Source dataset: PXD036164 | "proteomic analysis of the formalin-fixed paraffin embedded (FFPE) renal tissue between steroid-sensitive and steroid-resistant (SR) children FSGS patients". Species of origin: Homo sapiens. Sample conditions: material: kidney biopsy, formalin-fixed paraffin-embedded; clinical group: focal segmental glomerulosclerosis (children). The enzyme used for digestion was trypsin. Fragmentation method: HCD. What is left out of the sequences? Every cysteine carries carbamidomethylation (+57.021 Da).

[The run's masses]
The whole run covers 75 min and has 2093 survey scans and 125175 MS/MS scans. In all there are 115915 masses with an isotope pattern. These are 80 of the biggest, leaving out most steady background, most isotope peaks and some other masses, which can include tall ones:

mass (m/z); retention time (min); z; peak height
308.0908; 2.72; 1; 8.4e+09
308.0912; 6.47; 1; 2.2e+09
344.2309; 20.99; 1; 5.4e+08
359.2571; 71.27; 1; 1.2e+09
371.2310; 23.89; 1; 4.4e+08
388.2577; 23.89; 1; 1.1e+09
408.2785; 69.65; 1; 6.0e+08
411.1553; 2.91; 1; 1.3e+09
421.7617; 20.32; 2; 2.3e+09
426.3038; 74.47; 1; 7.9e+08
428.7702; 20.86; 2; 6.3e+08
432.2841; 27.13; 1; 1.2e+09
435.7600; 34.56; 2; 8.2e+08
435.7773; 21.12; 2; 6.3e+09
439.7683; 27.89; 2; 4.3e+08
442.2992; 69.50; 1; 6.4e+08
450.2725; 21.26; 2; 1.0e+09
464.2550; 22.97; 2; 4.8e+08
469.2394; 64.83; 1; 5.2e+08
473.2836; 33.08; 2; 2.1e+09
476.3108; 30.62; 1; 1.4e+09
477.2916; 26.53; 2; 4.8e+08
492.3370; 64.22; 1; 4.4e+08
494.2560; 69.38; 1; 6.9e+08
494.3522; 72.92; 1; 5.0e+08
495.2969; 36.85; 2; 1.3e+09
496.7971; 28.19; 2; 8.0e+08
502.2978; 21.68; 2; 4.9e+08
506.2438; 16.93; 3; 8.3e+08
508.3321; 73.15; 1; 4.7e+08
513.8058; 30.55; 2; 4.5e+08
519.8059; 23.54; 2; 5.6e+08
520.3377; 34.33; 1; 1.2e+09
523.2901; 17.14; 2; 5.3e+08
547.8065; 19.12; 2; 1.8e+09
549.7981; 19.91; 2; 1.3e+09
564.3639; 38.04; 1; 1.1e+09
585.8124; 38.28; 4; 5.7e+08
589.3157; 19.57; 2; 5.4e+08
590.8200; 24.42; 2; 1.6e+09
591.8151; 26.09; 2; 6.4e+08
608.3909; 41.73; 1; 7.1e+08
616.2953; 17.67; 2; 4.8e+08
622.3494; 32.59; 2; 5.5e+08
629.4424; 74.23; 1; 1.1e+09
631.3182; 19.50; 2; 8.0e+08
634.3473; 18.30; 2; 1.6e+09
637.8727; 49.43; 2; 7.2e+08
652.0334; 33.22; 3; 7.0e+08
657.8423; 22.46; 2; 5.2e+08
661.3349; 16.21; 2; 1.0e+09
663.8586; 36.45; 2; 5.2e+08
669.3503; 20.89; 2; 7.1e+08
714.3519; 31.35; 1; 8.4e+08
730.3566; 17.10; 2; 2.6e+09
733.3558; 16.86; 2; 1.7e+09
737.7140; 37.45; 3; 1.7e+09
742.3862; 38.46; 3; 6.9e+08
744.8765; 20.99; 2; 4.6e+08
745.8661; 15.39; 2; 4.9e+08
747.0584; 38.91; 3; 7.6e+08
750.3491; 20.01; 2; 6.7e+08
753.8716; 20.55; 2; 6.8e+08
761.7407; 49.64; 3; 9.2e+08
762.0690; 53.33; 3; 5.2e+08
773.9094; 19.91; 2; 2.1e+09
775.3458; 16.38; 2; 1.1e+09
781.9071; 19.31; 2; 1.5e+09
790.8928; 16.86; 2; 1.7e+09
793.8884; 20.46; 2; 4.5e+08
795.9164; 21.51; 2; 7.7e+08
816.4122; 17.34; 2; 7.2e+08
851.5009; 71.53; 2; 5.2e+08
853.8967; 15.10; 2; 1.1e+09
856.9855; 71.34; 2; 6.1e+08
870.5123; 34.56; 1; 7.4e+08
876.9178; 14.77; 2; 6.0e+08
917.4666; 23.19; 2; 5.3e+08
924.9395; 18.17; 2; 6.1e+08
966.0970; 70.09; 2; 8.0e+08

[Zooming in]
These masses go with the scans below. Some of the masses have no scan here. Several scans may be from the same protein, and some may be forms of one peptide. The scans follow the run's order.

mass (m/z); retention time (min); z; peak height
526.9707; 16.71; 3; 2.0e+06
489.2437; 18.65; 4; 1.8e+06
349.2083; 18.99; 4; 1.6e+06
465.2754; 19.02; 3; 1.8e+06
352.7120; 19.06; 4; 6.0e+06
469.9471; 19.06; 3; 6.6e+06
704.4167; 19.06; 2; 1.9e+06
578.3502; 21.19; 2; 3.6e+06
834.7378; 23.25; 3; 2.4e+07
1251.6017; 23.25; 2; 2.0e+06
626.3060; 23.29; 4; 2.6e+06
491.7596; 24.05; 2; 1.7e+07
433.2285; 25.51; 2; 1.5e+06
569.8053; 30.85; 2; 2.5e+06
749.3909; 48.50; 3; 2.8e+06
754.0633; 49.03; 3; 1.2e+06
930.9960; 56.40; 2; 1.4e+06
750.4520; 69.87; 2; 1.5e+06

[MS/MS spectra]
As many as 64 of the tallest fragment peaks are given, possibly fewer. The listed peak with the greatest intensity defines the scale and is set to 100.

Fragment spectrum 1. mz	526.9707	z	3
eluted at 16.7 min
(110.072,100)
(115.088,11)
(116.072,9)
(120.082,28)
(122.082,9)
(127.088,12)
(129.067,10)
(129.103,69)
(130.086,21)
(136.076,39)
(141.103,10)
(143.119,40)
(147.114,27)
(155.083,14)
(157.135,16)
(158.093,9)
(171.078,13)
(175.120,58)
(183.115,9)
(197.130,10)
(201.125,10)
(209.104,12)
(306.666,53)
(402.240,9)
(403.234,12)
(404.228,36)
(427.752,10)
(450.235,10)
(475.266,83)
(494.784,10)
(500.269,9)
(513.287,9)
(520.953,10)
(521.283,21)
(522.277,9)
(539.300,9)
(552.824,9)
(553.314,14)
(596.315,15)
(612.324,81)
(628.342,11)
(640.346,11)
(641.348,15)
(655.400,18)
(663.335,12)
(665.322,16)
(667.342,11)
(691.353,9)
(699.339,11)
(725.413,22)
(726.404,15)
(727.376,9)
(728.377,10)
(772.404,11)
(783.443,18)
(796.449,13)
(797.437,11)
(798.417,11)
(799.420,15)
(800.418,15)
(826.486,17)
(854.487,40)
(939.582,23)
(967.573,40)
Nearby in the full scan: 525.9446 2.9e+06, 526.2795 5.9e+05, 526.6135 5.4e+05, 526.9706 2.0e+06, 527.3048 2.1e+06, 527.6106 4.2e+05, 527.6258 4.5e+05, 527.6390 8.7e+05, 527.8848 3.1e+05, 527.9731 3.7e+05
Proposed sequence: GIGR[Methyl]GTVQALHATGAR
Confidence: speculative, 35%
Protein: L-xylulose reductase (DCXR, Q7Z4W1), if the peptide is right
Fragment annotation: {"110.072": "imm H", "475.266": "y5", "612.324": "y6", "175.120": "y1", "306.666": "y6²⁺", "143.119": "a2", "967.573": "b10", "854.487": "b9", "404.228": "y4", "939.582": "a10", "725.413": "y7", "783.443": "b8", "655.400": "b7", "796.449": "y8", "209.104": "internal-HA", "129.067": "internal-GA", "427.752": "b9²⁺", "201.125": "internal-TV", "183.115": "internal-TV-H2O", "539.300": "b6-NH3", "158.093": "y1-NH3", "552.824": "b11²⁺"}

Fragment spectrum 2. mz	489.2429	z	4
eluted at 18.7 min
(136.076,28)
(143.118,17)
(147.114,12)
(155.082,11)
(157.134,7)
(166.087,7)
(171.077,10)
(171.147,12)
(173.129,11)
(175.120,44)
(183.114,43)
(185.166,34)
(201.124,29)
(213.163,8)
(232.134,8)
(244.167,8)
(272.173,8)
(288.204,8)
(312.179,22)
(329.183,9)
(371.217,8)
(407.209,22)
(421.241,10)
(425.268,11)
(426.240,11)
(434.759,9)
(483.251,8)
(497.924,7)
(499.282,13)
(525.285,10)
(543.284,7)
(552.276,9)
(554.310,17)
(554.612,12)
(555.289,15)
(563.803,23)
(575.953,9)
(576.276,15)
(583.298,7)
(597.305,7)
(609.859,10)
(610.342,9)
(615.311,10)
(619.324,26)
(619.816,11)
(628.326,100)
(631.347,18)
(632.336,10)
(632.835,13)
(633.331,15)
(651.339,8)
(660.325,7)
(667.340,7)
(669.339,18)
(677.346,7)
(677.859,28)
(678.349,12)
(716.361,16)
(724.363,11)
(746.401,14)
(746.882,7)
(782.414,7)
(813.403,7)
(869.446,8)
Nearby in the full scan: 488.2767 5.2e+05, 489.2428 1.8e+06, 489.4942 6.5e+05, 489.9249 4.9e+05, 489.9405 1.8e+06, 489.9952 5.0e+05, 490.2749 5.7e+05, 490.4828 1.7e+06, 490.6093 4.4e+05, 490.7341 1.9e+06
Proposed sequence: EVSM[Oxidation]DDHK[Methyl]LSLDELHR
Confidence: tentative, 55%
Close rivals: E[Methyl]VSM[Oxidation]DDHKLSLDELHR, speculative, 10%; EVSM[Oxidation]DD[Methyl]HKLSLDELHR, speculative, 10%; EVSM[Oxidation]D[Methyl]DHKLSLDELHR, speculative, 10%
Protein: Sodium/potassium-transporting ATPase subunit alpha-1 (ATP1A1, P05023)
Fragment annotation, assuming the first: {"175.120": "y1", "201.124": "a2", "312.179": "y2", "631.347": "y10²⁺", "669.339": "y5", "554.310": "y4", "425.268": "y3", "421.241": "y10³⁺", "575.953": "y14³⁺", "483.251": "y8-NH3²⁺", "869.446": "y7", "782.414": "y6", "497.924": "y12³⁺"}

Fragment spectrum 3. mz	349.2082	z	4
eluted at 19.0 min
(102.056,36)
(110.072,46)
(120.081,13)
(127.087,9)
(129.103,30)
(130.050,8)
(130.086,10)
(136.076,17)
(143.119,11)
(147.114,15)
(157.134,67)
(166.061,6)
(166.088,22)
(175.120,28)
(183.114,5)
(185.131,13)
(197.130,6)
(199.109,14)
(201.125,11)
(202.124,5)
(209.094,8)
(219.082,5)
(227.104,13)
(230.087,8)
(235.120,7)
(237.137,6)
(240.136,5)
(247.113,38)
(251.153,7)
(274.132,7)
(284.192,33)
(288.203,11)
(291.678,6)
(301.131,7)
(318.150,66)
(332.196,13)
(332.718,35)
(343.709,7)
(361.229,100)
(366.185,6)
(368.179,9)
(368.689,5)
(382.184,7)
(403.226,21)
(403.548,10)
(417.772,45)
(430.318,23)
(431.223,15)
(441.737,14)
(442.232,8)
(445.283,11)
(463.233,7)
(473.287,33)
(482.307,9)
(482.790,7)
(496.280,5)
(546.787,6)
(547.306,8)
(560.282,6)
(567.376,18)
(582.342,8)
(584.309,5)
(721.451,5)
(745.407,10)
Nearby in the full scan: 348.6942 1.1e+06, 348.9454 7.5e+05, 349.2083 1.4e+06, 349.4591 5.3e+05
Proposed sequence: VM[Oxidation]ALELGPHK[Methyl]IR
Confidence: good, 90%
Protein: L-xylulose reductase (DCXR, Q7Z4W1)
Fragment annotation: {"361.229": "y6²⁺", "157.134": "internal-AL-CO", "318.150": "b3", "110.072": "imm H", "417.772": "y7²⁺", "247.113": "b2", "102.056": "imm E", "332.718": "y5²⁺", "473.287": "y8-H2O²⁺", "284.192": "y4²⁺", "175.120": "y1", "430.318": "y3", "567.376": "y4", "185.131": "internal-AL", "288.203": "y2", "235.120": "internal-PH", "560.282": "b5", "721.451": "y6", "183.114": "b2-CH4SO", "496.280": "b5-CH4SO", "219.082": "internal-M[Oxidation]A"}

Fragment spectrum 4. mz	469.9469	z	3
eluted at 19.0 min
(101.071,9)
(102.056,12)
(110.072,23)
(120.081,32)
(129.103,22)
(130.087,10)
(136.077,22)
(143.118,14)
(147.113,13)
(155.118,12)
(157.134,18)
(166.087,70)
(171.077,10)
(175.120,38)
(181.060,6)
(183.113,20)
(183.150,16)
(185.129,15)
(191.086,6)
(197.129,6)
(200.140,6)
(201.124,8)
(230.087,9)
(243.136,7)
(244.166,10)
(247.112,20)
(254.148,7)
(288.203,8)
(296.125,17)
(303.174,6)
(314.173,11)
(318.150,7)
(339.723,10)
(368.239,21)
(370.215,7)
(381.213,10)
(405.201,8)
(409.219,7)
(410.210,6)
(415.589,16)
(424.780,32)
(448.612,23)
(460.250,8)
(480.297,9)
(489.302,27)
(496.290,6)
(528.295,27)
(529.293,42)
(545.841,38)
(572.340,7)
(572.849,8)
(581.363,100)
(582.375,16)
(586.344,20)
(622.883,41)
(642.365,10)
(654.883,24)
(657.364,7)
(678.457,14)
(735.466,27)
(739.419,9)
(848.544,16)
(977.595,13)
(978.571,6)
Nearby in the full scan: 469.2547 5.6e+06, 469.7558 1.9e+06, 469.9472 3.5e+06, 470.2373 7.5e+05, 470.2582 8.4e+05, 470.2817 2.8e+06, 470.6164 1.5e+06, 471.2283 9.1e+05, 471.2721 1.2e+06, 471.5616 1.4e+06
Compared with scan 3, the neutral mass is about 14.02 Da heavier. Recurring here: scan 3's b2, b3, y1 and y2. Moved by the same mass, divided by the ion's charge: scan 3's y5²⁺ to 339.723, y6 to 735.466, y6²⁺ to 368.239, y7²⁺ to 424.780.
Proposed sequence: VM[Oxidation]ALELGPHK[Dimethyl]IR
Confidence: good, 85%
Protein: L-xylulose reductase (DCXR, Q7Z4W1)
Fragment annotation: {"581.363": "y10²⁺", "622.883": "y11-CH4SO²⁺", "175.120": "y1", "545.841": "y9²⁺", "424.780": "y7²⁺", "735.466": "y6", "489.302": "y8²⁺", "654.883": "y11²⁺", "110.072": "imm H", "448.612": "precursor-CH4SO³⁺", "368.239": "y6²⁺", "183.113": "b2-CH4SO", "247.112": "b2", "848.544": "y7", "977.595": "y8", "102.056": "imm E", "314.173": "internal-ALE", "339.723": "y5²⁺", "480.297": "y8-H2O²⁺", "572.849": "y10-NH3²⁺", "288.203": "y2", "318.150": "b3"}

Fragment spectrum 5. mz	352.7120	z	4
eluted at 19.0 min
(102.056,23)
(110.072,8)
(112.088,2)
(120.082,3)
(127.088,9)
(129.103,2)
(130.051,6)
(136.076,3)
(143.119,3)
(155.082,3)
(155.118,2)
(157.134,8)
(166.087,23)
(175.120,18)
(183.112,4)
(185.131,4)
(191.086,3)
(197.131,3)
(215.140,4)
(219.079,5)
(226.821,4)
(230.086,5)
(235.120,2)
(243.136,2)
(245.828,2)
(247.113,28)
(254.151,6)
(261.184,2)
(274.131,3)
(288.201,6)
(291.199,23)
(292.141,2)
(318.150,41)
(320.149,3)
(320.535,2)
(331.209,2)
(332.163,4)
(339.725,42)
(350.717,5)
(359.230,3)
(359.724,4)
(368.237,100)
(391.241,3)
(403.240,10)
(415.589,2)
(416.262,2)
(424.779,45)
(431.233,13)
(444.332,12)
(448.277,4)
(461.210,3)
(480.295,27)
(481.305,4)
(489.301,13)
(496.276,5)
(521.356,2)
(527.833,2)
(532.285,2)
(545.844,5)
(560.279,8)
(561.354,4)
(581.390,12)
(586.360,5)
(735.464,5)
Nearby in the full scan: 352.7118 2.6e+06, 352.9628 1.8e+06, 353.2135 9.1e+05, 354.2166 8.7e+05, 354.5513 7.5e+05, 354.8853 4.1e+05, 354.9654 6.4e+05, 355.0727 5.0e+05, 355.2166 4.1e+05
Same neutral mass as scan 4, in a different charge state and at about the same time. The peaks in common include scan 4's y1, y2, y5²⁺, y6, y6²⁺, y7²⁺, y8²⁺ and y9²⁺.
Proposed sequence: VM[Oxidation]ALELGPHK[Dimethyl]IR
Confidence: good, 90%
Protein: L-xylulose reductase (DCXR, Q7Z4W1)
Fragment annotation: {"368.237": "y6²⁺", "424.779": "y7²⁺", "339.725": "y5²⁺", "318.150": "b3", "247.113": "b2", "480.295": "y8-H2O²⁺", "291.199": "y4²⁺", "102.056": "imm E", "175.120": "y1", "431.233": "b4", "489.301": "y8²⁺", "581.390": "y4", "444.332": "y3", "403.240": "a4", "127.088": "internal-GP-CO", "110.072": "imm H", "560.279": "b5", "157.134": "internal-AL-CO", "254.151": "b3-CH4SO", "288.201": "y2", "735.464": "y6", "219.079": "internal-M[Oxidation]A", "496.276": "b5-CH4SO", "545.844": "y9²⁺", "183.112": "b2-CH4SO", "359.724": "y6-NH3²⁺", "226.821": "y5³⁺", "332.163": "internal-M[Oxidation]AL", "185.131": "internal-AL", "215.140": "internal-LE-CO", "461.210": "internal-M[Oxidation]ALE", "155.082": "internal-GP", "191.086": "internal-M[Oxidation]A-CO", "416.262": "y7-NH3²⁺", "245.828": "y6³⁺", "532.285": "a5", "331.209": "y5-NH3²⁺", "112.088": "imm R-NH3", "292.141": "internal-GPH", "243.136": "internal-LE", "235.120": "internal-PH"}

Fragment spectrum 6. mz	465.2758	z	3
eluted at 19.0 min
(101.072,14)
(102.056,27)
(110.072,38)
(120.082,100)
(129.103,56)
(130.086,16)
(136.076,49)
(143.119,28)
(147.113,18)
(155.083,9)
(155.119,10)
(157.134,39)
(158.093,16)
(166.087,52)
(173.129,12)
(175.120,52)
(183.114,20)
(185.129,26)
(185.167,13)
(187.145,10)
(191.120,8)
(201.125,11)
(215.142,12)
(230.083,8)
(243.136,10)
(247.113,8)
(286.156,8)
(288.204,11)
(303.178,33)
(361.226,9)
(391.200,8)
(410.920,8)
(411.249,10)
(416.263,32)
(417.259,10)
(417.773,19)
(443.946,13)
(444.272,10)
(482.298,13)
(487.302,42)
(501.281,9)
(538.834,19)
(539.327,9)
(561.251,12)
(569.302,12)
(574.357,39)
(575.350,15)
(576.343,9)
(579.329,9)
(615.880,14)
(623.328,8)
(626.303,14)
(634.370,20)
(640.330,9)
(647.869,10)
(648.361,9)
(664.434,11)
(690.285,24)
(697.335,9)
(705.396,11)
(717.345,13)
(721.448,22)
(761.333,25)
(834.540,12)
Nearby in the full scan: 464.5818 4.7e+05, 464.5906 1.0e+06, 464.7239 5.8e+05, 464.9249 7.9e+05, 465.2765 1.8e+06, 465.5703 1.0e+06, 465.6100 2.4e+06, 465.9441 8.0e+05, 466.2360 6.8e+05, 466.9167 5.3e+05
The same neutral mass as scan 3, in a different charge state and at about the same time. Recurring here: that scan's b2, y1, y2, y6, y6²⁺ and y7²⁺.
Proposed sequence: VM[Oxidation]ALELGPHK[Methyl]IR
Confidence: good, 85%
Protein: L-xylulose reductase (DCXR, Q7Z4W1)
Fragment annotation: {"175.120": "y1", "574.357": "y10²⁺", "110.072": "imm H", "102.056": "imm E", "721.448": "y6", "183.114": "b2-CH4SO", "417.773": "y7²⁺", "538.834": "y9²⁺", "158.093": "y1-NH3", "482.298": "y8²⁺", "834.540": "y7", "664.434": "y5", "288.204": "y2", "647.869": "y11²⁺", "361.226": "y6²⁺", "247.113": "b2"}

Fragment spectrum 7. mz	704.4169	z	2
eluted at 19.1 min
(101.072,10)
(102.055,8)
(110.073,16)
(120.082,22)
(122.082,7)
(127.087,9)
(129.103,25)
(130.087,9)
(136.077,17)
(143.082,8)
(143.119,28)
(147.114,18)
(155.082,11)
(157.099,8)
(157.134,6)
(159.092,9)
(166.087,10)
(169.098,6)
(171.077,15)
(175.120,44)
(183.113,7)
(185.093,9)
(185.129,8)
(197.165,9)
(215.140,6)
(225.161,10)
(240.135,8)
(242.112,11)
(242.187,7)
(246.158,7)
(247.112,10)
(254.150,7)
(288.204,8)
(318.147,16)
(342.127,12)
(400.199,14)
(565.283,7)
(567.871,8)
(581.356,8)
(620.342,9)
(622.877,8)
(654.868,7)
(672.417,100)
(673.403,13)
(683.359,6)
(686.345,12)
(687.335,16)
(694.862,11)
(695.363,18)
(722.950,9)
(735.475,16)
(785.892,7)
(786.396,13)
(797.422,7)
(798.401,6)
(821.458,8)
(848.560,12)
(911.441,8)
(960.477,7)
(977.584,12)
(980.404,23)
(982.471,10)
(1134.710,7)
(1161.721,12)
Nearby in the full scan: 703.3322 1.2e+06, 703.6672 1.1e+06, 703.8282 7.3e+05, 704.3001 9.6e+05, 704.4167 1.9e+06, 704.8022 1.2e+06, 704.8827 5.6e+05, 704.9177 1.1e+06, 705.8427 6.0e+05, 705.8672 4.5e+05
Same neutral mass as scan 5, at another charge and at about the same time. Shared peaks include that scan's b2, b3, y1, y2 and y6.
Proposed sequence: VM[Oxidation]ALELGPHK[Dimethyl]IR
Confidence: good, 85%
Protein: L-xylulose reductase (DCXR, Q7Z4W1)
Fragment annotation: {"672.417": "precursor-CH4SO²⁺", "175.120": "y1", "110.073": "imm H", "318.147": "b3", "735.475": "y6", "977.584": "y8", "1161.721": "y10", "848.560": "y7", "247.112": "b2", "102.055": "imm E", "622.877": "y11-CH4SO²⁺", "288.204": "y2", "581.356": "y10²⁺", "654.868": "y11²⁺", "183.113": "b2-CH4SO", "254.150": "b3-CH4SO"}

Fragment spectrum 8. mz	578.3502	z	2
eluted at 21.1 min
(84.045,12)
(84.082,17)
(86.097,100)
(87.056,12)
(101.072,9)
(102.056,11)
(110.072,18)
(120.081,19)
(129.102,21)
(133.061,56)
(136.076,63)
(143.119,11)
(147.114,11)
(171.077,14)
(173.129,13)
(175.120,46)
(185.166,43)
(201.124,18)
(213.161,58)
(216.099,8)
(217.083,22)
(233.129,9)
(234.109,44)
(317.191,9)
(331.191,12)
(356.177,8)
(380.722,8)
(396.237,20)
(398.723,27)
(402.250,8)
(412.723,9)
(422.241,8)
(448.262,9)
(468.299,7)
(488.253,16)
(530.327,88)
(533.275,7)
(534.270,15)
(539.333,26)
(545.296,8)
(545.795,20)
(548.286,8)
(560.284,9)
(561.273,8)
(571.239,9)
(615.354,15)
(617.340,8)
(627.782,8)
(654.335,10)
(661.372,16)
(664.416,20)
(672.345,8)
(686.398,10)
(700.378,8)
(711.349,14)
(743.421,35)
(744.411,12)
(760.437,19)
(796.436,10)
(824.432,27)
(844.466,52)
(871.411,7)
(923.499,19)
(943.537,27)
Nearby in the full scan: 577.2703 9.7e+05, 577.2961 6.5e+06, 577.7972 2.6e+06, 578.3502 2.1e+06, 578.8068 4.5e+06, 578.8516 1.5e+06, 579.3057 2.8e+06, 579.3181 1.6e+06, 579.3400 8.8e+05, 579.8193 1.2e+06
Proposed sequence: VLVTGAGK[Formyl]GIGR
Confidence: good, 90%
Protein: L-xylulose reductase (DCXR, Q7Z4W1)
Fragment annotation: {"86.097": "imm L/I", "213.161": "b2", "844.466": "y9", "175.120": "y1", "185.166": "a2", "743.421": "y8", "943.537": "y10", "686.398": "y7", "402.250": "y4"}

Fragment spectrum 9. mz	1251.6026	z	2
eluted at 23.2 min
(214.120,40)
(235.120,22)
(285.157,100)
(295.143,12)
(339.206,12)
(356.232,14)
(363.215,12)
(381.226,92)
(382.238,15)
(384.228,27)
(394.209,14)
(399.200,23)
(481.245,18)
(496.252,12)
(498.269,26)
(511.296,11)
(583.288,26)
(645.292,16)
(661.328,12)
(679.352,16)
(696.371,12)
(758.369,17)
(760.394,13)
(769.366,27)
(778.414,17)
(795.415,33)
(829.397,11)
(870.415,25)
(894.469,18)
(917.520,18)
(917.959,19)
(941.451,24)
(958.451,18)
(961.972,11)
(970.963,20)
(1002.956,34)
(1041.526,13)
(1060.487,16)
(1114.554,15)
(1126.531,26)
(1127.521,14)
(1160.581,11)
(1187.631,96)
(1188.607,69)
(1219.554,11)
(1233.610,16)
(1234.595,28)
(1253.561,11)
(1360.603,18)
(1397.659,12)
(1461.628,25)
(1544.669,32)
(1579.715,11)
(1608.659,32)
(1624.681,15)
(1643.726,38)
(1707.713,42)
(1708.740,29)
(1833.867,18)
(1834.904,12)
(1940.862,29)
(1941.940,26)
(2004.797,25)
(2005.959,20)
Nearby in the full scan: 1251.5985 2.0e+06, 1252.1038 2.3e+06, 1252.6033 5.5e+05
Proposed sequence: VNAVNPTVVM[Oxidation]TSM[Oxidation]GQATWSDPHK
Confidence: firm, 99%
Protein: L-xylulose reductase (DCXR, Q7Z4W1)
Fragment annotation: {"285.157": "b3", "381.226": "y3", "214.120": "b2", "769.366": "y6", "384.228": "b4", "583.288": "y5", "498.269": "b5", "1126.531": "y10", "870.415": "y7", "941.451": "y8", "399.200": "internal-NAVN", "235.120": "internal-PH", "1360.603": "y12", "481.245": "b5-NH3", "778.414": "b8-NH3", "356.232": "a4", "496.252": "y4", "1397.659": "y13-CH4SO", "696.371": "b7", "363.215": "y3-H2O"}

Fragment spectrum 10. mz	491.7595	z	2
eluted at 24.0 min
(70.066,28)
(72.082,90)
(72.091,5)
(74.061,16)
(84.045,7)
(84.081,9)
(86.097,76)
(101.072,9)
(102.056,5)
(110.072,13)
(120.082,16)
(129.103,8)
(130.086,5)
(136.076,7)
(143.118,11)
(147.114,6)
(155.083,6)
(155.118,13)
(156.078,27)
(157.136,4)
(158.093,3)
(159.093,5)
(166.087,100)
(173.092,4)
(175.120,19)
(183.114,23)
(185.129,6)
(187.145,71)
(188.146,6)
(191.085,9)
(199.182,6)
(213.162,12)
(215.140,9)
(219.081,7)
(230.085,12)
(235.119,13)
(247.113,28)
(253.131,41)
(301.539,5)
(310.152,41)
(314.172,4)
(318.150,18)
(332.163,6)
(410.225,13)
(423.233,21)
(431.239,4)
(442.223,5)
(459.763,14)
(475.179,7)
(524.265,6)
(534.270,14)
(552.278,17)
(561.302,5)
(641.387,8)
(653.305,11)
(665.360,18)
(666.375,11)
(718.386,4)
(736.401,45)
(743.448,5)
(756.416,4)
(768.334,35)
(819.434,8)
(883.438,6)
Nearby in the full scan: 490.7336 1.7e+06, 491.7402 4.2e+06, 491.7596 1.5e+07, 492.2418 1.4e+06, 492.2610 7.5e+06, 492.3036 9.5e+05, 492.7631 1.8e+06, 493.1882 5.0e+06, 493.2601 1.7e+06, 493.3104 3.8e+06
Against scan 3, this peptide measures about 411.30 Da lighter. Recurring here: scan 3's b2 and b3. Moved by the same mass: scan 3's y4 to 156.078 (y1 here), y6 to 310.152 (y3 here).
Proposed sequence: VM[Oxidation]ALELGPH
Confidence: firm, 99%
Protein: L-xylulose reductase (DCXR, Q7Z4W1)
Fragment annotation: {"72.082": "imm V", "86.097": "imm L/I", "736.401": "y7", "253.131": "y2", "310.152": "y3", "70.066": "imm P", "247.113": "b2", "156.078": "y1", "183.114": "b2-CH4SO", "423.233": "y4", "665.360": "y6", "318.150": "b3", "552.278": "y5", "534.270": "y5-H2O", "235.119": "y2-H2O", "410.225": "y8-CH4SO²⁺", "110.072": "imm H", "191.085": "internal-M[Oxidation]A-CO", "819.434": "y8-CH4SO", "84.045": "imm E-H2O", "219.081": "internal-M[Oxidation]A", "332.163": "internal-M[Oxidation]AL", "155.083": "internal-GP", "883.438": "y8", "185.129": "internal-AL", "442.223": "y8²⁺", "102.056": "imm E", "314.172": "internal-ALE", "718.386": "y7-H2O", "431.239": "b4"}

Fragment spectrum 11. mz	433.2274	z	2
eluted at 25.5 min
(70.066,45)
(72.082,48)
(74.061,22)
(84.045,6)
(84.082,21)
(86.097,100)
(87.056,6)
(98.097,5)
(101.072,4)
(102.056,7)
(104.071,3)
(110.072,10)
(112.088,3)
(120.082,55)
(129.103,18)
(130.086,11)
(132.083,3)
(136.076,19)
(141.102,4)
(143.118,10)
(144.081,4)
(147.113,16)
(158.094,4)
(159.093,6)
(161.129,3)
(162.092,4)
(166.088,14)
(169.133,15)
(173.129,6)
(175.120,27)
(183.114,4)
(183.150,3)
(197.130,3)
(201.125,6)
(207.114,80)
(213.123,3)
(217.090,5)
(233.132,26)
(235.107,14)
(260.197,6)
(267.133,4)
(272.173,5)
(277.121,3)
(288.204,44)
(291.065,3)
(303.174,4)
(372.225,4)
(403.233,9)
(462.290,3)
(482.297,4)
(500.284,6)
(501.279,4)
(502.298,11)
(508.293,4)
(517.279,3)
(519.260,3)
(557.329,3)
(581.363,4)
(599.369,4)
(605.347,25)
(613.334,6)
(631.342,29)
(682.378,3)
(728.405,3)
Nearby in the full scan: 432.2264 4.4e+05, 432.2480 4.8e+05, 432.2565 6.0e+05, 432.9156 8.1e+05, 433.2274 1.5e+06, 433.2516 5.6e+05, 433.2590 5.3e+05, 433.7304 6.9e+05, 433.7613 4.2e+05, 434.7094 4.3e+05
Proposed sequence: SFEVN[Deamidated]LR
Confidence: firm, 99%
Protein: L-xylulose reductase (DCXR, Q7Z4W1)
Fragment annotation: {"86.097": "imm L/I", "207.114": "a2", "120.082": "imm F", "72.082": "imm V", "288.204": "y2", "631.342": "y5", "175.120": "y1", "235.107": "b2", "502.298": "y4", "403.233": "y3", "102.056": "imm E", "84.045": "imm E-H2O", "613.334": "y5-H2O", "158.094": "y1-NH3", "277.121": "internal-FE", "112.088": "imm R-NH3"}

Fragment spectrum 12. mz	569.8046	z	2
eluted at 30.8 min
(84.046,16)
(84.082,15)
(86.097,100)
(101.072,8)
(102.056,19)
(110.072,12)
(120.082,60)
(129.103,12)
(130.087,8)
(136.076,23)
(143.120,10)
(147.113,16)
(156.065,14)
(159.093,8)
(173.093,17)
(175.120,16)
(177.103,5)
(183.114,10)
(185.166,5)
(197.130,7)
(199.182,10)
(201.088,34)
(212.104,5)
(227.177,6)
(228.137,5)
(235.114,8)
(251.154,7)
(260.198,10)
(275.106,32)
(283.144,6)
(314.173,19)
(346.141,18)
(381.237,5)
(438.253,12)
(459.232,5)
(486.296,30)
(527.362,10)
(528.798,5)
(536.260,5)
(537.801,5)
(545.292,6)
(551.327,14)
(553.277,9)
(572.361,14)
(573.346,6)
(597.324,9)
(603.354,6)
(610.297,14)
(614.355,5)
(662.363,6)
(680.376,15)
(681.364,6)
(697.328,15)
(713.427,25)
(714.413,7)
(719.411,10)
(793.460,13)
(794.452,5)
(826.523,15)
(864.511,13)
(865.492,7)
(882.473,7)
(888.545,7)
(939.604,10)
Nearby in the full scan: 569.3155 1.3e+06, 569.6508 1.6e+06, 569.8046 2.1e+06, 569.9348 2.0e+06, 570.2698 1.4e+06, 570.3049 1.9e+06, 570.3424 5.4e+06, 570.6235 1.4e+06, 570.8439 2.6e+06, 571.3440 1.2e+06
Proposed sequence: [Formyl]-VM[Oxidation]ALELGPHK
Confidence: good, 90%
Protein: L-xylulose reductase (DCXR, Q7Z4W1)
Fragment annotation: {"86.097": "imm L/I", "275.106": "b2", "102.056": "imm E", "314.173": "internal-ALE", "346.141": "b3", "84.046": "imm E-H2O", "147.113": "y1", "680.376": "y6", "84.082": "imm K-NH3", "551.327": "y5", "864.511": "y8", "793.460": "y7", "110.072": "imm H", "129.103": "y1-H2O", "438.253": "y4", "130.087": "y1-NH3", "662.363": "y6-H2O", "537.801": "precursor-CH4SO²⁺", "459.232": "b4"}

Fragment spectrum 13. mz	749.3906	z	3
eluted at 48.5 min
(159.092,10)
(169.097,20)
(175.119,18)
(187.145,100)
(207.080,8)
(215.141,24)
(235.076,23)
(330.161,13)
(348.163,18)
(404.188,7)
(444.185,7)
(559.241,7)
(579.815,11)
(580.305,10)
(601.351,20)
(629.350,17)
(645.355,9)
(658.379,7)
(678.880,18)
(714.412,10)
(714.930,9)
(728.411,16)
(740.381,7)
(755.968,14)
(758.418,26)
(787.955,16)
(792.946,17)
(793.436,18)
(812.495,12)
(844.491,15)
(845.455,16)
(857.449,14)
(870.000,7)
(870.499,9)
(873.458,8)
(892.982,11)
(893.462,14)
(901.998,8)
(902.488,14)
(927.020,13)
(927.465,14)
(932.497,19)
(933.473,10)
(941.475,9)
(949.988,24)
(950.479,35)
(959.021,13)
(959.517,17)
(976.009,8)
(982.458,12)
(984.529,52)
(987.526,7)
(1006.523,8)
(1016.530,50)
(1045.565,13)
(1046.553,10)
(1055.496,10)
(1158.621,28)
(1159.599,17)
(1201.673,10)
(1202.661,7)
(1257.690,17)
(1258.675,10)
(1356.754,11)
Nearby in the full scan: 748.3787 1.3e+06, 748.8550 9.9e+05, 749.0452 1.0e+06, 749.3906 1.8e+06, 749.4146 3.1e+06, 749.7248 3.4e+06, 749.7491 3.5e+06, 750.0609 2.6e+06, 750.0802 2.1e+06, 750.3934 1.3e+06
Proposed sequence: M[Oxidation]SINAEEVVVGDLVEVK[Methyl]GGDR
Confidence: tentative, 50%
Close rivals: M[Oxidation]SINAEEVVVGDLVE[Methyl]VKGGDR, speculative, 20%; M[Oxidation]SINAEEVVVGD[Methyl]LVEVKGGDR, speculative, 15%
Protein: Sodium/potassium-transporting ATPase subunit alpha-1 (ATP1A1, P05023)
Fragment annotation, assuming the first: {"950.479": "b18²⁺", "1158.621": "y11", "949.988": "y18²⁺", "235.076": "b2", "175.119": "y1", "348.163": "b3", "678.880": "y13²⁺", "1257.690": "y12", "792.946": "y15²⁺", "629.350": "y12²⁺", "728.411": "y14²⁺", "857.449": "y16²⁺", "1356.754": "y13", "579.815": "y11²⁺", "892.982": "y17²⁺", "645.355": "y6", "941.475": "b18-H2O²⁺", "1006.523": "y19²⁺", "207.080": "a2", "444.185": "b4-H2O", "404.188": "y4"}

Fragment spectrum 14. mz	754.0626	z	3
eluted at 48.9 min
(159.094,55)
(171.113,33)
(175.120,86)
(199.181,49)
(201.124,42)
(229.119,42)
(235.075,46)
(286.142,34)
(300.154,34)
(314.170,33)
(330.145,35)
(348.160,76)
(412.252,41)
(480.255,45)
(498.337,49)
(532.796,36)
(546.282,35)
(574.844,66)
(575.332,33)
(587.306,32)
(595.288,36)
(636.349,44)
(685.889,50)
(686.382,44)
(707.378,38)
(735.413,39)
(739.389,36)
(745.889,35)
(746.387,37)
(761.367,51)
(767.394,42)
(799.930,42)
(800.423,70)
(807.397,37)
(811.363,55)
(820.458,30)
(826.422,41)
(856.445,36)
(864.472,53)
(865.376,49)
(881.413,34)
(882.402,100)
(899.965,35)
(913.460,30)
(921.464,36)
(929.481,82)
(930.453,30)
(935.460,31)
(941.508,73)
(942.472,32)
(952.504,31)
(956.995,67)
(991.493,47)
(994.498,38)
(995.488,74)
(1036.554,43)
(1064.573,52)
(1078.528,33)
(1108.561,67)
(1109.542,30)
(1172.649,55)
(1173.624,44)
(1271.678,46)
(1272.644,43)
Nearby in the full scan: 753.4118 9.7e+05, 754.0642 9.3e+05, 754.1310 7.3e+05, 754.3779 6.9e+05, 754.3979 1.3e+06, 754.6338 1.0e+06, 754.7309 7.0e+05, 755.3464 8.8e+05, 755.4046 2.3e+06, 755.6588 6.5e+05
Proposed sequence: no confident match

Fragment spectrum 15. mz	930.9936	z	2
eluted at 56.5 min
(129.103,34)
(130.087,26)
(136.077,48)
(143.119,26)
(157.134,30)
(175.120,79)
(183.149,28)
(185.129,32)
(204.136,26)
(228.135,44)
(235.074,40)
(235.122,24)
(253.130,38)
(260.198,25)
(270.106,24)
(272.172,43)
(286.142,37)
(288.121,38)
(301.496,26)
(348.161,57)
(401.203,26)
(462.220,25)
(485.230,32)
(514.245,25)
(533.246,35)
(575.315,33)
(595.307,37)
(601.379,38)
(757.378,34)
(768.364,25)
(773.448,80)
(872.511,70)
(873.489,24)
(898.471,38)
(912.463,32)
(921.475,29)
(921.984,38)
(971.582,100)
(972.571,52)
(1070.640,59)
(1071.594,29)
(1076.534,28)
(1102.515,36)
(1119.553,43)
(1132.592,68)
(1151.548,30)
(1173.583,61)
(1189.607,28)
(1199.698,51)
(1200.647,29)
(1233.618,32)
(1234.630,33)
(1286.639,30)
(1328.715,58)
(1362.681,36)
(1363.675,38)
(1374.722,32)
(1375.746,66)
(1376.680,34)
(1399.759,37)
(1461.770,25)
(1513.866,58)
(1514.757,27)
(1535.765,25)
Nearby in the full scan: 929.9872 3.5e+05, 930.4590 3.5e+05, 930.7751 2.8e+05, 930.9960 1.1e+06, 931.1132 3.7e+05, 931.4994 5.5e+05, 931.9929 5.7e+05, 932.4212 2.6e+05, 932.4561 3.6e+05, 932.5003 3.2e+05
Proposed sequence: M[Oxidation]SINAEEVVVGDLVEVK[Methyl]
Confidence: speculative, 35%
Close rivals: M[Oxidation]SINAEEVVVGDLVE[Methyl]VK, speculative, 20%; M[Oxidation]SINAEEVVVGD[Methyl]LVEVK, speculative, 15%
Protein: Sodium/potassium-transporting ATPase subunit alpha-1 (ATP1A1, P05023), if the peptide is right
Fragment annotation, assuming the first: {"971.582": "y9", "773.448": "y7", "872.511": "y8", "1070.640": "y10", "1328.715": "y12", "348.161": "b3", "1199.698": "y11", "235.074": "b2", "921.984": "precursor-H2O²⁺", "286.142": "internal-GDL", "1399.759": "y13", "533.246": "b5", "143.119": "y1-H2O", "260.198": "y2"}

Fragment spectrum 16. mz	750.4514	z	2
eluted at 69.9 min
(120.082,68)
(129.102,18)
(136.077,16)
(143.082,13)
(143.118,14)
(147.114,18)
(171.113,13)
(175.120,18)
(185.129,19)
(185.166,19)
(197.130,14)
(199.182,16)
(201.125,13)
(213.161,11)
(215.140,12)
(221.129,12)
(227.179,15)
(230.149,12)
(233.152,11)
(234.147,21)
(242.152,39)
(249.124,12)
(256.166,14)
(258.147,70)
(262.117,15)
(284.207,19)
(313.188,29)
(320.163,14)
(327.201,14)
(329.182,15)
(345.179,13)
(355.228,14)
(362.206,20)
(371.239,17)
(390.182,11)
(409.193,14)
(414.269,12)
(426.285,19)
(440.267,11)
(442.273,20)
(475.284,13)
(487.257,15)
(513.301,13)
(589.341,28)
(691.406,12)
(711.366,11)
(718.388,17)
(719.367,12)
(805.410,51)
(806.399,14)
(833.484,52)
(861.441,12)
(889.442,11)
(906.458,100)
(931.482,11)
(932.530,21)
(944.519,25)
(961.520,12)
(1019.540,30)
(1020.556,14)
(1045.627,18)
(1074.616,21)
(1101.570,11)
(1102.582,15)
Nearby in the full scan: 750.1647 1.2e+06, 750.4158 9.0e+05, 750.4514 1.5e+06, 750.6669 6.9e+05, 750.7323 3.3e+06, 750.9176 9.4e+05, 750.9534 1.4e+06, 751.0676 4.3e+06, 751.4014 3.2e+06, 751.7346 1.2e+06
Proposed sequence: AAVALLQPFLEVTK
Confidence: firm, 99%
Protein: L-xylulose reductase (DCXR, Q7Z4W1)
Fragment annotation: {"120.082": "imm F", "833.484": "y7", "242.152": "b3", "313.188": "b4", "944.519": "y8-NH3", "1074.616": "y9", "147.114": "y1", "129.102": "y1-H2O", "487.257": "internal-PFLE", "143.082": "b2", "961.520": "y8", "230.149": "y2-H2O"}

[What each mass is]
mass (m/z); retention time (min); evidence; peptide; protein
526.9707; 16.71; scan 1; GIGR[Methyl]GTVQALHATGAR (only a guess); DCXR, if the peptide is right
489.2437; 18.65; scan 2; EVSM[Oxidation]DDHK[Methyl]LSLDELHR (site uncertain); ATP1A1
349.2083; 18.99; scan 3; VM[Oxidation]ALELGPHK[Methyl]IR; DCXR
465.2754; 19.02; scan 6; VM[Oxidation]ALELGPHK[Methyl]IR; DCXR
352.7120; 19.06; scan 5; VM[Oxidation]ALELGPHK[Dimethyl]IR; DCXR
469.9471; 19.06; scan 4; VM[Oxidation]ALELGPHK[Dimethyl]IR; DCXR
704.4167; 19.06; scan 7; VM[Oxidation]ALELGPHK[Dimethyl]IR; DCXR
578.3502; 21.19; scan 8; VLVTGAGK[Formyl]GIGR; DCXR
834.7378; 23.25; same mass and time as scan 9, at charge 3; VNAVNPTVVM[Oxidation]TSM[Oxidation]GQATWSDPHK; DCXR
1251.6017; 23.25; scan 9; VNAVNPTVVM[Oxidation]TSM[Oxidation]GQATWSDPHK; DCXR
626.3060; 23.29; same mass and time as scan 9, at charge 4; VNAVNPTVVM[Oxidation]TSM[Oxidation]GQATWSDPHK; DCXR
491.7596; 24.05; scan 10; VM[Oxidation]ALELGPH; DCXR
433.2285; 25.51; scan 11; SFEVN[Deamidated]LR; DCXR
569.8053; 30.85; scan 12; [Formyl]-VM[Oxidation]ALELGPHK; DCXR
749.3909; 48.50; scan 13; M[Oxidation]SINAEEVVVGDLVEVK[Methyl]GGDR (site uncertain); ATP1A1
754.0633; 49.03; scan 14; no label; -
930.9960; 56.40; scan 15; M[Oxidation]SINAEEVVVGDLVEVK[Methyl] (only a guess); ATP1A1, if the peptide is right
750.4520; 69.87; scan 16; AAVALLQPFLEVTK; DCXR

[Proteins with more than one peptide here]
- Scans 2 and 13: 2 peptides of Sodium/potassium-transporting ATPase subunit alpha-1 (ATP1A1, P05023). These scans cover residues 38-53 and 178-198 of its 1023 residues. Scan 15 may belong here too.
- Scans 3, 4, 5, 6, 7, 8, 9, 10, 11, 12 and 16: 7 peptides of L-xylulose reductase (DCXR, Q7Z4W1). These scans cover residues 10-21, 84-97, 103-109 and 162-196 of its 244 residues. Scan 1 may belong here too.